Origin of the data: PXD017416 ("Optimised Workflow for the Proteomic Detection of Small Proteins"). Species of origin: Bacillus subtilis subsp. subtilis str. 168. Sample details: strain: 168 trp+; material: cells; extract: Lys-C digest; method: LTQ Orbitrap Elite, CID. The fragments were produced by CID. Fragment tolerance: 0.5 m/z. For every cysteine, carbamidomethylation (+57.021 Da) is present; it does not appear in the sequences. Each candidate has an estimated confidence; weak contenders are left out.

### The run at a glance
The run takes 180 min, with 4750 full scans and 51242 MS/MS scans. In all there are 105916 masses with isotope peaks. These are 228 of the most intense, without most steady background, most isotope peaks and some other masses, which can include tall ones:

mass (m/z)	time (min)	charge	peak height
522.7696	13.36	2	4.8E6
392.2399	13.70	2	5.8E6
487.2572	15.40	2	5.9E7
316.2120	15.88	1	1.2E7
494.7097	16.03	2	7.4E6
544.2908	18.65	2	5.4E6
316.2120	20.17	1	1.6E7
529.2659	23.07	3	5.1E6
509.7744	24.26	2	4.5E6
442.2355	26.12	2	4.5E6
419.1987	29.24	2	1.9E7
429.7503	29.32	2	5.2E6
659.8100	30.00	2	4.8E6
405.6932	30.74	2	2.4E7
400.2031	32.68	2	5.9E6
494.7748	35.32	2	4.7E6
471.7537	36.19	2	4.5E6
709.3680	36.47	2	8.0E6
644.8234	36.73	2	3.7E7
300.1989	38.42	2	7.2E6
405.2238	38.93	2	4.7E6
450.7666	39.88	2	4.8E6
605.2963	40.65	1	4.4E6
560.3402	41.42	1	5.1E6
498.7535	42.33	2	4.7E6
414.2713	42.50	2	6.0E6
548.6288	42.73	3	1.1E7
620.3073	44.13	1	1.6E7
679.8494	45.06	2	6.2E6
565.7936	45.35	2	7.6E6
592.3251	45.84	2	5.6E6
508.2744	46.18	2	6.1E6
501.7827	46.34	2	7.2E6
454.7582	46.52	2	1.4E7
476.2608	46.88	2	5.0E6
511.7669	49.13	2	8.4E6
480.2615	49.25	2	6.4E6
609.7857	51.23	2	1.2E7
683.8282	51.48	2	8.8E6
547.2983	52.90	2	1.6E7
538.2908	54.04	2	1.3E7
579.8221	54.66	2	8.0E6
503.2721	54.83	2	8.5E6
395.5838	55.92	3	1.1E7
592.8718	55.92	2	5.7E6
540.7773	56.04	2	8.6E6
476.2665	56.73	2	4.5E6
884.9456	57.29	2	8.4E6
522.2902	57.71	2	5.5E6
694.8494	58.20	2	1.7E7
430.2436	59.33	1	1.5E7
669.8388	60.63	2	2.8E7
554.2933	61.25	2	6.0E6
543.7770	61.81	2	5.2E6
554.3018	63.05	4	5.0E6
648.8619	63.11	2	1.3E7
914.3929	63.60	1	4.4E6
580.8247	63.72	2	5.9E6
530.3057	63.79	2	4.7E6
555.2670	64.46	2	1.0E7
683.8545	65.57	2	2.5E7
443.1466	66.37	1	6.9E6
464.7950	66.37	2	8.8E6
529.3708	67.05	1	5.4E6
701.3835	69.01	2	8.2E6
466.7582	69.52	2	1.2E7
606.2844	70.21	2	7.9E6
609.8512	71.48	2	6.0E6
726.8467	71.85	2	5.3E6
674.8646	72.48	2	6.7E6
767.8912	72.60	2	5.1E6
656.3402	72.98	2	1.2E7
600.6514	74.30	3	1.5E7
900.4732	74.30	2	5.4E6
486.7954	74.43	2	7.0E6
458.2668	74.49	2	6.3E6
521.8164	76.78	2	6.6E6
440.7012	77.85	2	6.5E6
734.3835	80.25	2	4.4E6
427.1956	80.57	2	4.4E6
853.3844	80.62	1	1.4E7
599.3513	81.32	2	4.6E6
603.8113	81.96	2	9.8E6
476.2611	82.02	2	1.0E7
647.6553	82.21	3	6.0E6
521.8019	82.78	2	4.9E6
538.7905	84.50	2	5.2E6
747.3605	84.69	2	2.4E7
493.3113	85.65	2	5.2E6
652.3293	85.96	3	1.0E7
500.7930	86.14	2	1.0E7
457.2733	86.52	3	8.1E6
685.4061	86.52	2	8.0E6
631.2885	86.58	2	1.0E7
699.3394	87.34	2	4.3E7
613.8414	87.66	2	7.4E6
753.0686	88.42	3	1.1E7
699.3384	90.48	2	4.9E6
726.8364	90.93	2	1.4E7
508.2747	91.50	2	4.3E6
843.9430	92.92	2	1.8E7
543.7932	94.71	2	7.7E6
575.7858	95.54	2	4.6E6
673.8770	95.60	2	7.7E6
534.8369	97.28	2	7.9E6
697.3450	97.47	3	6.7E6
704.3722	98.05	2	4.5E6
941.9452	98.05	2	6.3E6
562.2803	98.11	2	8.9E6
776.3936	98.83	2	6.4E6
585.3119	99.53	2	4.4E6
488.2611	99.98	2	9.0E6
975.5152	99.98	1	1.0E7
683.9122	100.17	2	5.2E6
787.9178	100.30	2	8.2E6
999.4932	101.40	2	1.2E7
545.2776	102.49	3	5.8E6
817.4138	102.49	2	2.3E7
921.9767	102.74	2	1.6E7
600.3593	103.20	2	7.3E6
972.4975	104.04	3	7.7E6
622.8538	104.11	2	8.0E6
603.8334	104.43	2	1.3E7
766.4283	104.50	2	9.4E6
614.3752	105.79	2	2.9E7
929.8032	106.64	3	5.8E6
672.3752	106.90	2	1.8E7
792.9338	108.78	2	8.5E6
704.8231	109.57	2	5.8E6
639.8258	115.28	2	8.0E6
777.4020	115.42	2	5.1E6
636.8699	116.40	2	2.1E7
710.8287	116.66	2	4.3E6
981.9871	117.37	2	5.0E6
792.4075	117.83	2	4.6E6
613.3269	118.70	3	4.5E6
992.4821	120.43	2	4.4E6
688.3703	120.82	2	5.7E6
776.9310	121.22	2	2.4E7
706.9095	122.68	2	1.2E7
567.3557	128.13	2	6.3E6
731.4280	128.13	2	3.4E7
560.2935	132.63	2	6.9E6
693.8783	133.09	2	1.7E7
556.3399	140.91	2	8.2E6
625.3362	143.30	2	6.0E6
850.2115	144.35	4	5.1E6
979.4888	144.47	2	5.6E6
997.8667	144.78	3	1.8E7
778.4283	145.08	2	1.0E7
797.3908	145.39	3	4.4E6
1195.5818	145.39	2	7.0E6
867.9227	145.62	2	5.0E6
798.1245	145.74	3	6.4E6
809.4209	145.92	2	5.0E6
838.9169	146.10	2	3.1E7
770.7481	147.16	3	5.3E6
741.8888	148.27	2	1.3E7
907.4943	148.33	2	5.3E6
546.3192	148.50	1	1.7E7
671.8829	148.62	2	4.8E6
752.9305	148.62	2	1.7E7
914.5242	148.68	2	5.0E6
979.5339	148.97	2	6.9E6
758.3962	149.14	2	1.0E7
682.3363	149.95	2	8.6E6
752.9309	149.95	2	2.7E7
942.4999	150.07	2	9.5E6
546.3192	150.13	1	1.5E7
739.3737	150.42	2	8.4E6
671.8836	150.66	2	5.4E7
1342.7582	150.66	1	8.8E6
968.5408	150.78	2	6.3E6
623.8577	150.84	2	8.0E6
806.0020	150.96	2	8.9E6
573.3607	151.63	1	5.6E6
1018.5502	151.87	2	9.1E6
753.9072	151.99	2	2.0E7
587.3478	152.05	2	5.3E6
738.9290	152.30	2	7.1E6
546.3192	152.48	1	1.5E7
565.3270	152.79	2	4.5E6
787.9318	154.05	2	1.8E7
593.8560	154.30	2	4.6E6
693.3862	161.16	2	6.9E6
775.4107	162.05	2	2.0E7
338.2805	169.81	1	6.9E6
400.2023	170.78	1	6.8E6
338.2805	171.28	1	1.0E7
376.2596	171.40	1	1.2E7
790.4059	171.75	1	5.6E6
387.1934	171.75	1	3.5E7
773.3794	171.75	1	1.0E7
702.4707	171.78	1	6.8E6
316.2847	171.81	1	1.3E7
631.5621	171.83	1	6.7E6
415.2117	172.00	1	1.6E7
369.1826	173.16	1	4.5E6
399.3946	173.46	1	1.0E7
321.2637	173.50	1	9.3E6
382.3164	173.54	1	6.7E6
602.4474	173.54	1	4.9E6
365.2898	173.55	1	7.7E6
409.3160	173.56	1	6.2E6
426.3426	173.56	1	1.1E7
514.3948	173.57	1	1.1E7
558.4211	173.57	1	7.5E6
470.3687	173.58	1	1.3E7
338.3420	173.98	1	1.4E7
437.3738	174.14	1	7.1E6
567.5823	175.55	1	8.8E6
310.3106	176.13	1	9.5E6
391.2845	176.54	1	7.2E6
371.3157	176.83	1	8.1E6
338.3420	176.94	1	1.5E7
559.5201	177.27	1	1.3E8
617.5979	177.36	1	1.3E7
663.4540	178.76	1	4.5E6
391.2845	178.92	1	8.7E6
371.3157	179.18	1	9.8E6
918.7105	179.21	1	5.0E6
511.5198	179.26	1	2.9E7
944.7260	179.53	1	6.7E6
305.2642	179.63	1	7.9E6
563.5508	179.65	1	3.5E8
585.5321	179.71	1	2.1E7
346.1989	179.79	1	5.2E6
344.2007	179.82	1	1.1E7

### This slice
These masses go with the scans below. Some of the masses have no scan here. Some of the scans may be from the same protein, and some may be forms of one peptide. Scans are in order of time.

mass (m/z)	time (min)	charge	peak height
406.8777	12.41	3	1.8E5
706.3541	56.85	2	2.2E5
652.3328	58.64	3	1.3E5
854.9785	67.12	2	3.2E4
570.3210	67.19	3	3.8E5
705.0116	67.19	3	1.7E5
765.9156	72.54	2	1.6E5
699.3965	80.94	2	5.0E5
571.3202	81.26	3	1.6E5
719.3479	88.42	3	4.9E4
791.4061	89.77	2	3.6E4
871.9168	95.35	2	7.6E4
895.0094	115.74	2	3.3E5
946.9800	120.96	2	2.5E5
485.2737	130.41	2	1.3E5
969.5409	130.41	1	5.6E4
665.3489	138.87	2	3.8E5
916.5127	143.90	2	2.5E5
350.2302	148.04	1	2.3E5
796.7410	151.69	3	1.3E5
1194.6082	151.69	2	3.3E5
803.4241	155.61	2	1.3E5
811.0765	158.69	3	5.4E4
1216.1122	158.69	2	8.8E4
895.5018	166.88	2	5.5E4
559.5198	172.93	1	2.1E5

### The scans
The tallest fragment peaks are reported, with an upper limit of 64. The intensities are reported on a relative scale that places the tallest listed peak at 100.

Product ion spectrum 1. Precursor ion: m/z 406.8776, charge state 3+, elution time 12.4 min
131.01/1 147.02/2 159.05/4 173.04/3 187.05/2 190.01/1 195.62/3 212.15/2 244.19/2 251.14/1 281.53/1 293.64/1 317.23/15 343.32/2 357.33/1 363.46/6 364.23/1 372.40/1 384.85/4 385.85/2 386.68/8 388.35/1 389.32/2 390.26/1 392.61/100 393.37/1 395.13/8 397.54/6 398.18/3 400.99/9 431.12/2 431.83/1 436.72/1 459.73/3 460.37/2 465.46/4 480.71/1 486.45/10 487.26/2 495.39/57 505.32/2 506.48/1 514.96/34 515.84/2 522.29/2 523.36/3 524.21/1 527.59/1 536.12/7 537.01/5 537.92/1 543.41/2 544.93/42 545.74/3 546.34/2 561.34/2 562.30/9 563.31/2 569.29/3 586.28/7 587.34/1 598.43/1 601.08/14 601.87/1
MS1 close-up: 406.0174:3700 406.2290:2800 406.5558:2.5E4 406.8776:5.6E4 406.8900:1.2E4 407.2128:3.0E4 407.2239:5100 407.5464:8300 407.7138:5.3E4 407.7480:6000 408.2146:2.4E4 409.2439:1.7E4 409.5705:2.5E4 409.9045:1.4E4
Candidates:
* (carb)-SVAREAGDRSK, fairly high, 85%
Matched peaks: [(562.30, "y5"), (317.23, "y6++"), (459.73, "y8++"), (495.39, "y9++"), (544.93, "y10++"), (586.28, "b5"), (486.45, "y9-H2O++"), (400.99, "precursor-H2O+++"), (563.31, "y5 isotope"), (587.34, "b5 isotope")]

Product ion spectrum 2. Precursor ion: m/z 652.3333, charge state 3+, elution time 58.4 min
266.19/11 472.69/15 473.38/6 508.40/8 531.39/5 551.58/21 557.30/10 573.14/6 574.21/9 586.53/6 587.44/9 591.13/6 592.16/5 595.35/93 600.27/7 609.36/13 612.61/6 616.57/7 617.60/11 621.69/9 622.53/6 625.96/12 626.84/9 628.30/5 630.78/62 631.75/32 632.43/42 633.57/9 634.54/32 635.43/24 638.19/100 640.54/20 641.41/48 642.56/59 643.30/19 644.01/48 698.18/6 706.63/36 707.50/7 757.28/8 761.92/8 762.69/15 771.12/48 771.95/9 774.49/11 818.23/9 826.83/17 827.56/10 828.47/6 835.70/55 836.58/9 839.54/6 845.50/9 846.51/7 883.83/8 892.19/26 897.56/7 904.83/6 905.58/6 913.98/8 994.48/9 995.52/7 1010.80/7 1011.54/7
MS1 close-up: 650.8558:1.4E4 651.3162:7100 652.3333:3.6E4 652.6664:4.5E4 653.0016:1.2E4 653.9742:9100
Candidates:
* (carb)-EIEEKPLEVAQDRNNK, fairly high, 85%
Matched peaks: [(531.39, "y4"), (266.19, "y4++"), (774.49, "y6"), (845.50, "y7"), (472.69, "y8++"), (642.56, "y11++"), (706.63, "y12++"), (771.12, "y13++"), (835.70, "y14++"), (892.19, "y15++"), (595.35, "y15+++"), (1011.54, "b8"), (628.30, "y5-H2O"), (757.28, "y6-NH3"), (761.92, "y13-H2O++")]

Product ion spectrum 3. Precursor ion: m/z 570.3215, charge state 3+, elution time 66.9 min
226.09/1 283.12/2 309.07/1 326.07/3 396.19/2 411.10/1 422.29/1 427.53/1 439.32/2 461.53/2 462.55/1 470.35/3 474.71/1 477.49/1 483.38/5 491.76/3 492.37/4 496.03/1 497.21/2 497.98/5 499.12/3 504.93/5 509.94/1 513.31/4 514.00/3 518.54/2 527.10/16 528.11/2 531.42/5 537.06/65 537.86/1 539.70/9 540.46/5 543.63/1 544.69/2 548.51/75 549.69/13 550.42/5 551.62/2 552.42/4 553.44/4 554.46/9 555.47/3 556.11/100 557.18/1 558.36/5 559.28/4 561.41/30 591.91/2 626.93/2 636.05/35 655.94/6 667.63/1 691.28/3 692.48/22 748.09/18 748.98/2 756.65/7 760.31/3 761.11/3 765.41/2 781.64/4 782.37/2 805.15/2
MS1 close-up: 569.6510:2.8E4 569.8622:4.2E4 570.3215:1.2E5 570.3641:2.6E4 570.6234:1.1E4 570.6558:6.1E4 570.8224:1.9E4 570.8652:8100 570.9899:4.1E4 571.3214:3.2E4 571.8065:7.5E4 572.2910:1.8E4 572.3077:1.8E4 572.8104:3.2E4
Candidates:
* (carb)-GPQIYVSRTHPGLLK, medium, 75%
Matched peaks: [(527.10, "y5"), (554.46, "y10++"), (636.05, "y11++"), (692.48, "y12++"), (756.65, "y13++"), (537.06, "y14+++"), (326.07, "b3"), (439.32, "b4"), (591.91, "b10++"), (528.11, "y5 isotope")]

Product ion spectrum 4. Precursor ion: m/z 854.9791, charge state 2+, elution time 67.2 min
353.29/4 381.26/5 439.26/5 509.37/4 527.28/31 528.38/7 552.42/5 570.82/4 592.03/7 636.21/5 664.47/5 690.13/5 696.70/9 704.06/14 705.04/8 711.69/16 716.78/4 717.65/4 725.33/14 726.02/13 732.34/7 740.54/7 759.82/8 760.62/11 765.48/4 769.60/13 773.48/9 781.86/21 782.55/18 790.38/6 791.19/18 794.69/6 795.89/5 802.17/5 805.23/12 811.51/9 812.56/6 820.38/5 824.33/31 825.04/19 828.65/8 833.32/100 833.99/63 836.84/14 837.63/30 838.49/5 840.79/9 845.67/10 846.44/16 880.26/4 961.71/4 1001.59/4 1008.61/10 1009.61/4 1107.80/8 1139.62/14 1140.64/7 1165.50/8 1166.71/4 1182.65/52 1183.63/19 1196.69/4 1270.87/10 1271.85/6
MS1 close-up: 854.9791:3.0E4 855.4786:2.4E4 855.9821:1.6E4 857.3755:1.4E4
Candidates:
* (carb)-GPQIYVSRTHPGLLK, fairly high, 85%
Matched peaks: [(527.28, "y5"), (664.47, "y6"), (765.48, "y7"), (1008.61, "y9"), (1107.80, "y10"), (1270.87, "y11"), (805.23, "y14++"), (439.26, "b4"), (1182.65, "b10"), (509.37, "y5-H2O"), (1165.50, "b10-NH3"), (528.38, "y5 isotope"), (1009.61, "y9 isotope"), (1183.63, "b10 isotope"), (1271.85, "y11 isotope")]

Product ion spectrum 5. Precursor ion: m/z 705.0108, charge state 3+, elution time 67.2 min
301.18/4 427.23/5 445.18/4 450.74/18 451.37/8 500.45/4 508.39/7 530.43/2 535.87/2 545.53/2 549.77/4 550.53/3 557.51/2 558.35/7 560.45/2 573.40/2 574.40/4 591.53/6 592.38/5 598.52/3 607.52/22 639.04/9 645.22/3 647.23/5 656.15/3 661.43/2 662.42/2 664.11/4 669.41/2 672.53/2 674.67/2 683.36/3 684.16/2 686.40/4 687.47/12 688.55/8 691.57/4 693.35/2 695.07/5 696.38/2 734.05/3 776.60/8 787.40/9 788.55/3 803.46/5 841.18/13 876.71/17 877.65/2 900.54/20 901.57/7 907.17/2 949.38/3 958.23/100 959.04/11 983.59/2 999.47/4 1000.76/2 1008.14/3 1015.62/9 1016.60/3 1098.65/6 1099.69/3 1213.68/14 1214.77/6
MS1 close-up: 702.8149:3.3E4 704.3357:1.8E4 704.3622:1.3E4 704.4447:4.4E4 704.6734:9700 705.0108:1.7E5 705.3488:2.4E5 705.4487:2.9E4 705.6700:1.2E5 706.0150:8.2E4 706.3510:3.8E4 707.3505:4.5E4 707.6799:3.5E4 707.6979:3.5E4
Candidates:
* ISVRTDDPDVDPVGSCVGPK, high, 99%
Matched peaks: [(301.18, "y3"), (560.45, "y5"), (803.46, "y8"), (900.54, "y9"), (450.74, "y9++"), (1015.62, "y10"), (508.39, "y10++"), (664.11, "y13++"), (1000.76, "y19++"), (557.51, "b5"), (672.53, "b6"), (787.40, "b7"), (999.47, "b9"), (1098.65, "b10"), (1213.68, "b11"), (607.52, "b11++"), (734.05, "b14++"), (907.17, "b17++"), (686.40, "y7-H2O"), (687.47, "y7-NH3"), (788.55, "b7 isotope"), (901.57, "y9 isotope"), (1016.60, "y10 isotope"), (1099.69, "b10 isotope"), (1214.77, "b11 isotope")]

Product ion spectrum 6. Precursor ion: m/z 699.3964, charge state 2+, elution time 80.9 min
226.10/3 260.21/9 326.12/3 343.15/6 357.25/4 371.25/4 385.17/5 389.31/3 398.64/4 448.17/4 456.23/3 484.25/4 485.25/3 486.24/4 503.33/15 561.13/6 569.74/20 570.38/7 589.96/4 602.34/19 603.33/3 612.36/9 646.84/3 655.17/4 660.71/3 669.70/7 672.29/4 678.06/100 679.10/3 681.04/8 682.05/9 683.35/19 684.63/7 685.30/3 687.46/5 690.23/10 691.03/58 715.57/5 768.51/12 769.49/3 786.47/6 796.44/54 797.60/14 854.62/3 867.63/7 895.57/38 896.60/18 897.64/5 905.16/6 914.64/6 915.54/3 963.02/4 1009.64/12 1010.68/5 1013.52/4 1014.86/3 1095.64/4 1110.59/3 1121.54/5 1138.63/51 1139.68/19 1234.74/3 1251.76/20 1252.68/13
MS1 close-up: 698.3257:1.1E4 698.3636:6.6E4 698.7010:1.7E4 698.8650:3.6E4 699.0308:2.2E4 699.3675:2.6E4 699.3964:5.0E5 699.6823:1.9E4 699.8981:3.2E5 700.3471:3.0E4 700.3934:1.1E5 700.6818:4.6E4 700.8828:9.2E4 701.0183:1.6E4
Candidates:
* (carb)-GQRVQAIVNELK, fairly high, 90%
Matched peaks: [(260.21, "y2"), (389.31, "y3"), (503.33, "y4"), (602.34, "y5"), (715.57, "y6"), (786.47, "y7"), (914.64, "y8"), (385.17, "b3"), (484.25, "b4"), (612.36, "b5"), (683.35, "b6"), (796.44, "b7"), (895.57, "b8"), (1009.64, "b9"), (1138.63, "b10"), (569.74, "b10++"), (1251.76, "b11"), (371.25, "y3-H2O"), (486.24, "y4-NH3"), (1121.54, "b10-NH3"), (1234.74, "b11-NH3"), (357.25, "a3"), (456.23, "a4"), (1110.59, "a10"), (768.51, "y7-H2O or a7"), (690.23, "precursor-H2O++"), (603.33, "y5 isotope"), (797.60, "b7 isotope"), (915.54, "y8 isotope"), (1010.68, "b9 isotope"), (1139.68, "b10 isotope"), (1252.68, "b11 isotope")]

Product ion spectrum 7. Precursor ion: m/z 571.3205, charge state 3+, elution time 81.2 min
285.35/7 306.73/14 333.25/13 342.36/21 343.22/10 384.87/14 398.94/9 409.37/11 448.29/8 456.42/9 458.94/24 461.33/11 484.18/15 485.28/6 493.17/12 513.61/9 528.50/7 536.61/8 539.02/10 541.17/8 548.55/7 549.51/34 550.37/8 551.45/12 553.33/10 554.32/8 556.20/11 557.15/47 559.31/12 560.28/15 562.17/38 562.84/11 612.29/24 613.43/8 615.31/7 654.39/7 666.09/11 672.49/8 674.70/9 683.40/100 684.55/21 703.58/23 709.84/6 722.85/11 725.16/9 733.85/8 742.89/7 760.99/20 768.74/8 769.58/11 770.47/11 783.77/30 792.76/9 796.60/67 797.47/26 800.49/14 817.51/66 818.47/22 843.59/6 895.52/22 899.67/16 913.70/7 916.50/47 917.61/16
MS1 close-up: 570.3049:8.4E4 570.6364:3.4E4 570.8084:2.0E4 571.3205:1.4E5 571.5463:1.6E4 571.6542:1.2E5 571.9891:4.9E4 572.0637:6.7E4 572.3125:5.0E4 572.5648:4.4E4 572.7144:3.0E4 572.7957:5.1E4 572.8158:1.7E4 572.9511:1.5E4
Against scan 6, this peptide measures about 314.16 Da heavier. The peaks in common include that scan's b4, b5, b6, b7 and b8. Moved by the same mass: that scan's y3 to 703.58 (y6 here), y4 to 817.51 (y7 here), y5 to 916.50 (y8 here).
Candidates:
* (carb)-GQRVQAIVNELKGEK, medium, 75%
Matched peaks: [(333.25, "y3"), (461.33, "y4"), (703.58, "y6"), (817.51, "y7"), (409.37, "y7++"), (916.50, "y8"), (458.94, "y8++"), (484.18, "b4"), (612.29, "b5"), (683.40, "b6"), (342.36, "b6++"), (796.60, "b7"), (398.94, "b7++"), (895.52, "b8"), (448.29, "b8++"), (783.77, "b14++"), (709.84, "b13-H2O++"), (485.28, "b4 isotope"), (613.43, "b5 isotope"), (684.55, "b6 isotope"), (797.47, "b7 isotope"), (818.47, "y7 isotope"), (917.61, "y8 isotope")]

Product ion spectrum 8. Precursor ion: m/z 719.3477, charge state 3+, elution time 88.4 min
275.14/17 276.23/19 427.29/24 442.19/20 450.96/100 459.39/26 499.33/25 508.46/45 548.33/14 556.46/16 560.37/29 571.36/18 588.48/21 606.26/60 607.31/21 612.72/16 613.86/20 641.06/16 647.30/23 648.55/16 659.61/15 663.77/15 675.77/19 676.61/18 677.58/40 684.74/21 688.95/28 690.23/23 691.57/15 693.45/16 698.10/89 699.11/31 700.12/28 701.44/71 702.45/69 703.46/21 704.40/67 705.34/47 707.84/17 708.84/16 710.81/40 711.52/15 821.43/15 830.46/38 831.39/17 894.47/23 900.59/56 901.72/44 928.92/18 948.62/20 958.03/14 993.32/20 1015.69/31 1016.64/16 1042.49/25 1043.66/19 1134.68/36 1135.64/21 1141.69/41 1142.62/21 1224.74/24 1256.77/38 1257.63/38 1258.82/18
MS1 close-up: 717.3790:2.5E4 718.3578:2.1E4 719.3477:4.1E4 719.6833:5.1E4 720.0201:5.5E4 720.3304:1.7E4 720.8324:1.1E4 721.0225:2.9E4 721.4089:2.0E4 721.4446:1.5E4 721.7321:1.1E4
Compared with scan 5, the neutral mass is about 43.01 Da heavier. The peaks in common include that scan's y5, y9, y9++, y10, y10++ and y13++. Shifted by that mass, divided by the ion's charge: scan 5's b7 to 830.46, b9 to 1042.49, b10 to 1141.69, b11 to 1256.77, b17++ to 928.92.
Candidates:
* (carb)-ISVRTDDPDVDPVGSCVGPK, low, 55%
Matched peaks: [(560.37, "y5"), (647.30, "y6"), (704.40, "y7"), (900.59, "y9"), (450.96, "y9++"), (1015.69, "y10"), (508.46, "y10++"), (663.77, "y13++"), (499.33, "b4"), (830.46, "b7"), (1042.49, "b9"), (1141.69, "b10"), (571.36, "b10++"), (1256.77, "b11"), (677.58, "b12++"), (928.92, "b17++"), (831.39, "b7 isotope"), (1016.64, "y10 isotope"), (1043.66, "b9 isotope"), (1142.62, "b10 isotope"), (1257.63, "b11 isotope")]

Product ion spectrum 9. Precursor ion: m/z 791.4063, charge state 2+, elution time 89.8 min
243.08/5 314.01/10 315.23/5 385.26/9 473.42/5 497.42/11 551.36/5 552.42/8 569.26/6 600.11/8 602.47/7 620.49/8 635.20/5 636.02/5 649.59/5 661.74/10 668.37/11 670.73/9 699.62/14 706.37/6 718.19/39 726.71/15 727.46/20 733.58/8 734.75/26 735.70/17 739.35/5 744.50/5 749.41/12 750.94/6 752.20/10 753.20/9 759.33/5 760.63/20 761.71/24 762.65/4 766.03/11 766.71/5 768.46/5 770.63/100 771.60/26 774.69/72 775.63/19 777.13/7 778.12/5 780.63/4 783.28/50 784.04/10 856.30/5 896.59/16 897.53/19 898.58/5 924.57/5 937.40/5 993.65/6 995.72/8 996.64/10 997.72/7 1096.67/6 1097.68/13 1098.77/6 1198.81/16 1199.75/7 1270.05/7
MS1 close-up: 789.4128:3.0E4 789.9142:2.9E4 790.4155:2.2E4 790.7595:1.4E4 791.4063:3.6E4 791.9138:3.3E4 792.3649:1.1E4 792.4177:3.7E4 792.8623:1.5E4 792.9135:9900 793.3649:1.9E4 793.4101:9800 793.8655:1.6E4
Candidates:
* (carb)-AAGAATTVYMEVARK, fairly high, 85%
Matched peaks: [(473.42, "y4"), (602.47, "y5"), (733.58, "y6"), (896.59, "y7"), (995.72, "y8"), (1096.67, "y9"), (670.73, "y12++"), (734.75, "y14++"), (243.08, "b3"), (314.01, "b4"), (385.26, "b5"), (718.19, "b14++"), (569.26, "b7-H2O"), (668.37, "b8-H2O"), (783.28, "precursor-NH3++")]

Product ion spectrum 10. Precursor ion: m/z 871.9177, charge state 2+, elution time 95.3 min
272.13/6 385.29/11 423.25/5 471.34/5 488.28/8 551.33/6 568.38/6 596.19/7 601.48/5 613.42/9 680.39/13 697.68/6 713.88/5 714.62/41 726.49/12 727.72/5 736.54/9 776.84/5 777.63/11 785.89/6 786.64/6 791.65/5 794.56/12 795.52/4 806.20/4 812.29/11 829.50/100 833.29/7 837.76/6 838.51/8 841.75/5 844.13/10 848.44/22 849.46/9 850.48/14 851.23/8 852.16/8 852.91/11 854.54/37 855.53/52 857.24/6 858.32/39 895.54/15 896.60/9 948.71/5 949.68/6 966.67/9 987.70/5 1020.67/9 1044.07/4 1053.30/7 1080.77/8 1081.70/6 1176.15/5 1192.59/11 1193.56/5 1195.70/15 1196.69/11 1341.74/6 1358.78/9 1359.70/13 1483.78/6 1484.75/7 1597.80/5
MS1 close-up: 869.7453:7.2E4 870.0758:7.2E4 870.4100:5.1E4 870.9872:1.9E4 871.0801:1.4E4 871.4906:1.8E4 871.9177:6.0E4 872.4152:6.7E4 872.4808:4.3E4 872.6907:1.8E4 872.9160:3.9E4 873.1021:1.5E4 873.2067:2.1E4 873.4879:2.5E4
Candidates:
* (carb)-EVIYDNATNEQYLK, fairly high, 90%
Matched peaks: [(423.25, "y3"), (551.33, "y4"), (680.39, "y5"), (794.56, "y6"), (895.54, "y7"), (966.67, "y8"), (1080.77, "y9"), (1195.70, "y10"), (1358.78, "y11"), (736.54, "y12++"), (785.89, "y13++"), (272.13, "b2"), (385.29, "b3"), (848.44, "b7"), (1192.59, "b10"), (1483.78, "b12"), (948.71, "y8-H2O"), (1341.74, "y11-NH3"), (795.52, "y6 isotope"), (849.46, "b7 isotope"), (896.60, "y7 isotope"), (1081.70, "y9 isotope"), (1193.56, "b10 isotope"), (1196.69, "y10 isotope")]

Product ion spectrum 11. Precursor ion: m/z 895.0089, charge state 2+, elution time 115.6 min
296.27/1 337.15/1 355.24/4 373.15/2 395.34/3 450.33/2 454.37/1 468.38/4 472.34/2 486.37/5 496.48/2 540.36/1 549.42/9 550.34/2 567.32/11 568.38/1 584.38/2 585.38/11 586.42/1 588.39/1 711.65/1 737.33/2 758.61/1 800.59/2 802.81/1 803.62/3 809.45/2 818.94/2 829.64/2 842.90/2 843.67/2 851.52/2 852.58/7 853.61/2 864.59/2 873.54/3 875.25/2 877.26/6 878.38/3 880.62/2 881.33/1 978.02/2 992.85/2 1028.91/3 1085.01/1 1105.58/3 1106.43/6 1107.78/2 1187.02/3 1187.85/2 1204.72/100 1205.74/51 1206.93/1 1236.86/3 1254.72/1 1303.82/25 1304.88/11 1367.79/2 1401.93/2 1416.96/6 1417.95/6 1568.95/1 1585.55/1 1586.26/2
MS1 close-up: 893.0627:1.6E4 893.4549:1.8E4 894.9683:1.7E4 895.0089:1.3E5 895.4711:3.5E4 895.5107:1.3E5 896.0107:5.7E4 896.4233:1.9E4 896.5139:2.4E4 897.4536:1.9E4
Candidates:
* ATTVIVPDYQLSLAIGK, high, 99%
Matched peaks: [(588.39, "y6"), (1204.72, "y11"), (1303.82, "y12"), (1416.96, "y13"), (373.15, "b4"), (486.37, "b5"), (585.38, "b6"), (355.24, "b4-H2O"), (468.38, "b5-H2O"), (567.32, "b6-H2O"), (568.38, "b6-H2O isotope"), (586.42, "b6 isotope"), (1205.74, "y11 isotope"), (1304.88, "y12 isotope"), (1417.95, "y13 isotope")]

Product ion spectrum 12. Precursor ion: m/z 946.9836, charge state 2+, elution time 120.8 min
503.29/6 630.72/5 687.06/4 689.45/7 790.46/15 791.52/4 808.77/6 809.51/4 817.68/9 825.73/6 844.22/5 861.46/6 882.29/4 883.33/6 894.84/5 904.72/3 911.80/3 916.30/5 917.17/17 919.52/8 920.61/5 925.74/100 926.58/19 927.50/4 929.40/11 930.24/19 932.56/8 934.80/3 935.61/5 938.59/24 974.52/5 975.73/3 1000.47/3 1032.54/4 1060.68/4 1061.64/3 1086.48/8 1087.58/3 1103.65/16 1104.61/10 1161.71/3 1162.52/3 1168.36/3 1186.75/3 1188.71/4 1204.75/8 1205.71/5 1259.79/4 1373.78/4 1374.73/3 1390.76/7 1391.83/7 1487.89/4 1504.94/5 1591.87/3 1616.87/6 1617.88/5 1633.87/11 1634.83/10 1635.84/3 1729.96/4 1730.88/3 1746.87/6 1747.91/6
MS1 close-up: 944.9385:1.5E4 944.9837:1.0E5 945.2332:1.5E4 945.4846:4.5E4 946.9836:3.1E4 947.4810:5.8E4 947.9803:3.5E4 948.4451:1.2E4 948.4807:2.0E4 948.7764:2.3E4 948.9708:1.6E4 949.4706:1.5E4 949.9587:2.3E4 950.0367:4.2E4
Candidates:
* (carb)-SIFNEARLETWNELK, fairly high, 90%
Matched peaks: [(503.29, "y4"), (689.45, "y5"), (790.46, "y6"), (919.52, "y7"), (1032.54, "y8"), (1188.71, "y9"), (1259.79, "y10"), (861.46, "b7"), (974.52, "b8"), (1103.65, "b9"), (1204.75, "b10"), (1390.76, "b11"), (1633.87, "b13"), (817.68, "b13++"), (1746.87, "b14"), (1086.48, "b9-NH3"), (1186.75, "b10-H2O"), (1373.78, "b11-NH3"), (1616.87, "b13-NH3"), (1729.96, "b14-NH3"), (791.52, "y6 isotope"), (920.61, "y7 isotope"), (1087.58, "b9-NH3 isotope"), (1104.61, "b9 isotope"), (1205.71, "b10 isotope"), (1374.73, "b11-NH3 isotope"), (1391.83, "b11 isotope"), (1617.88, "b13-NH3 isotope"), (1634.83, "b13 isotope"), (1730.88, "b14-NH3 isotope"), (1747.91, "b14 isotope")]

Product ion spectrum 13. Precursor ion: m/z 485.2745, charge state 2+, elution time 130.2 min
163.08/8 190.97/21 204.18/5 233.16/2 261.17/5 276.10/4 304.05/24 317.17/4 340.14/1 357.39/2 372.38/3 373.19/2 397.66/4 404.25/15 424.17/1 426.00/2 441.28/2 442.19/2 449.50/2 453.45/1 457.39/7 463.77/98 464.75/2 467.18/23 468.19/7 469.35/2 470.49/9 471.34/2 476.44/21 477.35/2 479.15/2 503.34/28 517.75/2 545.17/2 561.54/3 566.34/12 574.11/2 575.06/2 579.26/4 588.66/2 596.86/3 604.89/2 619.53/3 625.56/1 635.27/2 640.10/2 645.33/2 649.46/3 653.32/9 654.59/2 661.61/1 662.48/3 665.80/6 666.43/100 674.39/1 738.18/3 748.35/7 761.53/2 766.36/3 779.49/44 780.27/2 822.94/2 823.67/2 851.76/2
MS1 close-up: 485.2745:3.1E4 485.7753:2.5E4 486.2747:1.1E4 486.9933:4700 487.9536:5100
Candidates:
* (carb)-FIYVSLGK, fairly high, 85%
Matched peaks: [(204.18, "y2"), (317.17, "y3"), (404.25, "y4"), (503.34, "y5"), (666.43, "y6"), (779.49, "y7"), (190.97, "b1"), (304.05, "b2"), (467.18, "b3"), (566.34, "b4"), (653.32, "b5"), (766.36, "b6"), (761.53, "y7-H2O"), (748.35, "b6-H2O"), (163.08, "a1"), (276.10, "a2"), (476.44, "precursor-H2O++"), (468.19, "b3 isotope")]

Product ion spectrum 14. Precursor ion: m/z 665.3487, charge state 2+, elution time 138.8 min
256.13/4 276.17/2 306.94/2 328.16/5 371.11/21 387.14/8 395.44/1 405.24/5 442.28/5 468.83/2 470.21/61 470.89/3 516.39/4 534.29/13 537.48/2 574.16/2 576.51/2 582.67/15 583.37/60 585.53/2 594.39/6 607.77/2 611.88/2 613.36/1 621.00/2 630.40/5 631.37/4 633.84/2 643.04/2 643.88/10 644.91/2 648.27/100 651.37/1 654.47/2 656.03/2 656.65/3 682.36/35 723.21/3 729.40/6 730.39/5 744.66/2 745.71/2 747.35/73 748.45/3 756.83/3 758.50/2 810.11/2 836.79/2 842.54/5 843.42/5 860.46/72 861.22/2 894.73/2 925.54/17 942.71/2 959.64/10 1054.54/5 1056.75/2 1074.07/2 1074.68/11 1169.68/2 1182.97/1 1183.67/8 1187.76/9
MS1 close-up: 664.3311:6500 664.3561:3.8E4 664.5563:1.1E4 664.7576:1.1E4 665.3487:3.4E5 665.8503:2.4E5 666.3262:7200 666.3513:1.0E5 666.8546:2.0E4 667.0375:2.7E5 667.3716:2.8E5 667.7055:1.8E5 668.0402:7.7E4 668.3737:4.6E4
Candidates:
* (carb)-VLDVIVNEEEK, fairly high, 90%
Matched peaks: [(405.24, "y3"), (534.29, "y4"), (648.27, "y5"), (747.35, "y6"), (860.46, "y7"), (959.64, "y8"), (1074.68, "y9"), (1187.76, "y10"), (594.39, "y10++"), (256.13, "b2"), (371.11, "b3"), (470.21, "b4"), (583.37, "b5"), (682.36, "b6"), (925.54, "b8"), (1054.54, "b9"), (1183.67, "b10"), (387.14, "y3-H2O"), (516.39, "y4-H2O"), (630.40, "y5-H2O"), (729.40, "y6-H2O"), (842.54, "y7-H2O"), (843.42, "y7-NH3"), (442.28, "a4"), (654.47, "a6"), (748.45, "y6 isotope")]

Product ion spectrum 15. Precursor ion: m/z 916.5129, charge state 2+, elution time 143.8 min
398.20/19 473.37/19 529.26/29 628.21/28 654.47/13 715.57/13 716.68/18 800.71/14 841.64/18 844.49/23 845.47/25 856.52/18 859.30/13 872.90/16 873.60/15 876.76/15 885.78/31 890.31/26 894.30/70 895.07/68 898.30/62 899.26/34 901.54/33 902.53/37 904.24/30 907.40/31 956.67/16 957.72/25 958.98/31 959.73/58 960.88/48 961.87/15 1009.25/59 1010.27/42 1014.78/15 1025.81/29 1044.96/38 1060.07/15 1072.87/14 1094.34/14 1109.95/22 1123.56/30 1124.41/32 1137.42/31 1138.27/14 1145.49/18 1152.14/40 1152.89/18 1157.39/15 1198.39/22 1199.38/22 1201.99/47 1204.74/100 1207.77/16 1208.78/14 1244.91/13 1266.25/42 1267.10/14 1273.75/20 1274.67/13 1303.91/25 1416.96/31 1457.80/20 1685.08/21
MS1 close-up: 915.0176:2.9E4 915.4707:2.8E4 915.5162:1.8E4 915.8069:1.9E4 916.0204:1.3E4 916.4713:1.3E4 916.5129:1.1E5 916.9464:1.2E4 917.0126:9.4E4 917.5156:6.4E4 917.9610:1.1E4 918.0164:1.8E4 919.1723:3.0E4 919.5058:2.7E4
Candidates: not identified

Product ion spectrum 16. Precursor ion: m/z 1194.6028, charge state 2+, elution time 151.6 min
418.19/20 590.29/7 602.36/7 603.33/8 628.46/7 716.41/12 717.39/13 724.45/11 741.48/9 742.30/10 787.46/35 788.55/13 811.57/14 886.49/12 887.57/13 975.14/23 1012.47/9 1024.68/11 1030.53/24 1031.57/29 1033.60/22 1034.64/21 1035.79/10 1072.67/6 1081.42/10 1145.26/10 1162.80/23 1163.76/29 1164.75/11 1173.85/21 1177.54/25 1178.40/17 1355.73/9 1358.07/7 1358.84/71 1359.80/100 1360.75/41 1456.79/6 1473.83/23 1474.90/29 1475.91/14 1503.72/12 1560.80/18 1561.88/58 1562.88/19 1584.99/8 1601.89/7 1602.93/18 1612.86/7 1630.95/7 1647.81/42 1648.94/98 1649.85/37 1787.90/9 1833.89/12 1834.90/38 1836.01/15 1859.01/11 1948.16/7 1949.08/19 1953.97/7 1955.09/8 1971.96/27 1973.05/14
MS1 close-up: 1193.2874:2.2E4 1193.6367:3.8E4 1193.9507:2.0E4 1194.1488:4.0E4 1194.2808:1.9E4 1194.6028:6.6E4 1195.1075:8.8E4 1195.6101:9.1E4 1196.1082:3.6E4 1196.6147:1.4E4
Candidates:
* IDIVNWSSDPVEFVANALSPSK, high, 99%
Matched peaks: [(418.19, "y4"), (602.36, "y6"), (716.41, "y7"), (787.46, "y8"), (886.49, "y9"), (1033.60, "y10"), (1162.80, "y11"), (1358.84, "y13"), (1473.83, "y14"), (1560.80, "y15"), (1647.81, "y16"), (1833.89, "y17"), (1948.16, "y18"), (741.48, "b6"), (1030.53, "b9"), (1355.73, "b12"), (1601.89, "b14"), (1456.79, "y14-NH3"), (1630.95, "y16-NH3"), (724.45, "b6-NH3"), (811.57, "b7-NH3"), (1012.47, "b9-H2O"), (1953.97, "b18-NH3"), (887.57, "a8"), (788.55, "y8 isotope"), (1955.09, "b18-NH3 isotope")]

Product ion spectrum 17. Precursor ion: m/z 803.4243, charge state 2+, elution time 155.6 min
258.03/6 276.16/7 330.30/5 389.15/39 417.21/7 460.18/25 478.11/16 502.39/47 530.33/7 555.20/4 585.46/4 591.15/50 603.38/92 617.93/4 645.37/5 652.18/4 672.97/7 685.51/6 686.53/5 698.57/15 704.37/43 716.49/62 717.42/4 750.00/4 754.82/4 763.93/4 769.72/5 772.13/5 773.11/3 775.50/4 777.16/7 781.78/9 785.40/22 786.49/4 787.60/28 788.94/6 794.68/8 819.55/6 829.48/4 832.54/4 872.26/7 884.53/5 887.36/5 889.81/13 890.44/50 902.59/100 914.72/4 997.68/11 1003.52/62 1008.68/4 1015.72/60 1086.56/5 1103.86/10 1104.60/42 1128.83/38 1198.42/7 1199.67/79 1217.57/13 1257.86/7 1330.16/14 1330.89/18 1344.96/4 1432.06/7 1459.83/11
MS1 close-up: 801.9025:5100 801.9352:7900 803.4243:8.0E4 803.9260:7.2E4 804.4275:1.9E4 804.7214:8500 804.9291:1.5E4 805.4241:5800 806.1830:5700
Candidates:
* (carb)-MSSELLDALTILEK, fairly high, 90%
Matched peaks: [(276.16, "y2"), (389.15, "y3"), (502.39, "y4"), (603.38, "y5"), (716.49, "y6"), (787.60, "y7"), (902.59, "y8"), (1015.72, "y9"), (1128.83, "y10"), (1257.86, "y11"), (1344.96, "y12"), (672.97, "y12++"), (478.11, "b4"), (591.15, "b5"), (704.37, "b6"), (819.55, "b7"), (890.44, "b8"), (1003.52, "b9"), (1104.60, "b10"), (1217.57, "b11"), (1330.89, "b12"), (1459.83, "b13"), (585.46, "y5-H2O"), (698.57, "y6-H2O"), (884.53, "y8-H2O"), (997.68, "y9-H2O"), (460.18, "b4-H2O"), (1086.56, "b10-H2O"), (1199.67, "b11-H2O"), (794.68, "precursor-H2O++"), (717.42, "y6 isotope")]

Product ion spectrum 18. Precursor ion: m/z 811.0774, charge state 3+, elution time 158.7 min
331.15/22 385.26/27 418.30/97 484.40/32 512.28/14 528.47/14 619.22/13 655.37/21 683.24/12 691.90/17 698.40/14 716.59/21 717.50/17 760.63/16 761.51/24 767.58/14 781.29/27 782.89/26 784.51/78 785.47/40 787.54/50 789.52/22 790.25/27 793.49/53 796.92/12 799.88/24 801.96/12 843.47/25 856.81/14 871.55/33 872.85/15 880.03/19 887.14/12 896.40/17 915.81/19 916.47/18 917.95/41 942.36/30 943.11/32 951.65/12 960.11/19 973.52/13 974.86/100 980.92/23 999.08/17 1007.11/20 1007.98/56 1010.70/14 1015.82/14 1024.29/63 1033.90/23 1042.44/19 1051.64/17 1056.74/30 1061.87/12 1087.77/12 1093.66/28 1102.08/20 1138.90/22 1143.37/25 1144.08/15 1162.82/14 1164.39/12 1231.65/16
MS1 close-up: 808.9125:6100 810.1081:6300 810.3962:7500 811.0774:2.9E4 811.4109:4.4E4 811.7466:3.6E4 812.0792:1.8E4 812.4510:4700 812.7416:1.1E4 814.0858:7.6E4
Relative to scan 16, the neutral mass is about 43.02 Da heavier. Recurring here: scan 16's y4, y7, y8 and y11. Shifted by that mass: that scan's b6 to 784.51.
Candidates:
* (carb)-IDIVNWSSDPVEFVANALSPSK, fairly high, 85%
Matched peaks: [(331.15, "y3"), (418.30, "y4"), (716.59, "y7"), (787.54, "y8"), (1162.82, "y11"), (781.29, "y15++"), (917.95, "y17++"), (974.86, "y18++"), (1024.29, "y19++"), (385.26, "b3"), (484.40, "b4"), (784.51, "b6"), (871.55, "b7"), (915.81, "b16++"), (1007.98, "b18++"), (1143.37, "b21++"), (785.47, "b6 isotope")]

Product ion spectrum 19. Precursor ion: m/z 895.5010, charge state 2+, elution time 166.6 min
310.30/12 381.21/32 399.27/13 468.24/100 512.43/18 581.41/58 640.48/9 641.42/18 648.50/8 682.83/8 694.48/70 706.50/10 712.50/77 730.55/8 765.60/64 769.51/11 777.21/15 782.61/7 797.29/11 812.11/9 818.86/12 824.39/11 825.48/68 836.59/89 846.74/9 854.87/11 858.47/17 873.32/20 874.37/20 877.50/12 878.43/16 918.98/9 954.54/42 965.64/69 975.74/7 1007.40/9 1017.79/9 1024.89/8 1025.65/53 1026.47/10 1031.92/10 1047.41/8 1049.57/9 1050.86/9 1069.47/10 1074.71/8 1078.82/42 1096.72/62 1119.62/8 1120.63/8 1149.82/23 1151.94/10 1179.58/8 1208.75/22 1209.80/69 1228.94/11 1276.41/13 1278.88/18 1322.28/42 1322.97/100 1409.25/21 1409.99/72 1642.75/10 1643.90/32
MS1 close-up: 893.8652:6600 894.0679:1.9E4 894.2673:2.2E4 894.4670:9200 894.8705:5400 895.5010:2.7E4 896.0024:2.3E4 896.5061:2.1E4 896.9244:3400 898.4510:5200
Candidates:
* (carb)-EIIIEAIEAALISAYK, fairly high, 90%
Matched peaks: [(310.30, "y2"), (381.21, "y3"), (468.24, "y4"), (581.41, "y5"), (694.48, "y6"), (765.60, "y7"), (836.59, "y8"), (965.64, "y9"), (1078.82, "y10"), (1149.82, "y11"), (1278.88, "y12"), (399.27, "b3"), (512.43, "b4"), (641.42, "b5"), (712.50, "b6"), (825.48, "b7"), (954.54, "b8"), (1025.65, "b9"), (1096.72, "b10"), (1209.80, "b11"), (1322.97, "b12"), (1409.99, "b13"), (1643.90, "b15"), (1026.47, "b9 isotope")]

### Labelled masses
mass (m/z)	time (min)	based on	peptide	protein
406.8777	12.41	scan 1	(carb)-SVAREAGDRSK	nusA
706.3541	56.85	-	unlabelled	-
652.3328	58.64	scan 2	(carb)-EIEEKPLEVAQDRNNK	yuaE
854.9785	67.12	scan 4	(carb)-GPQIYVSRTHPGLLK	nusA
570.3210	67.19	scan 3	(carb)-GPQIYVSRTHPGLLK (uncertain)	nusA, if the peptide is right
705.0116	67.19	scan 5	ISVRTDDPDVDPVGSCVGPK	nusA
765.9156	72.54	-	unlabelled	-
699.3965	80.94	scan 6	(carb)-GQRVQAIVNELK	nusA
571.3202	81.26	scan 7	(carb)-GQRVQAIVNELKGEK (uncertain)	nusA, if the peptide is right
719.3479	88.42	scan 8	(carb)-ISVRTDDPDVDPVGSCVGPK (uncertain)	nusA, if the peptide is right
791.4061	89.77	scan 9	(carb)-AAGAATTVYMEVARK	yckB
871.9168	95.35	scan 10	(carb)-EVIYDNATNEQYLK	yckB
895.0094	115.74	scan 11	ATTVIVPDYQLSLAIGK	nusA
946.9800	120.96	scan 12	(carb)-SIFNEARLETWNELK	yuaE
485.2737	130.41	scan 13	(carb)-FIYVSLGK	nusA
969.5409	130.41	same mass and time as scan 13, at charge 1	(carb)-FIYVSLGK	nusA
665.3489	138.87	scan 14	(carb)-VLDVIVNEEEK	nusA
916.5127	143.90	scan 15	unlabelled	-
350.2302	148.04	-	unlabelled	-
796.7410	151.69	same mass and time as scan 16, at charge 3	IDIVNWSSDPVEFVANALSPSK	nusA
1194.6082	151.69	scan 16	IDIVNWSSDPVEFVANALSPSK	nusA
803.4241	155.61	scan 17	(carb)-MSSELLDALTILEK	nusA
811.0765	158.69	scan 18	(carb)-IDIVNWSSDPVEFVANALSPSK	nusA
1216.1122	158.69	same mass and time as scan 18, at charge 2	(carb)-IDIVNWSSDPVEFVANALSPSK	nusA
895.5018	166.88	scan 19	(carb)-EIIIEAIEAALISAYK	nusA
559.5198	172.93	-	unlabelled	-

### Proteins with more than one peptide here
- Scans 1, 4, 5, 6, 11, 13, 14, 16, 17, 18 and 19: 10 peptides of Transcription termination/antitermination protein NusA (nusA, P32727). These scans cover residues 1-14, 21-36, 149-156, 191-205, 224-266 and 270-319 of its 371 residues. Scans 3, 7 and 8 may belong here too.
- Scans 2 and 12: 2 peptides of Uncharacterized protein YuaE (yuaE, O32078). These scans cover residues 2-16 and 63-78 of its 162 residues.
- Scans 9 and 10: 2 peptides of Probable ABC transporter extracellular-binding protein YckB (yckB, P42400). These scans cover residues 159-173 and 178-191 of its 287 residues.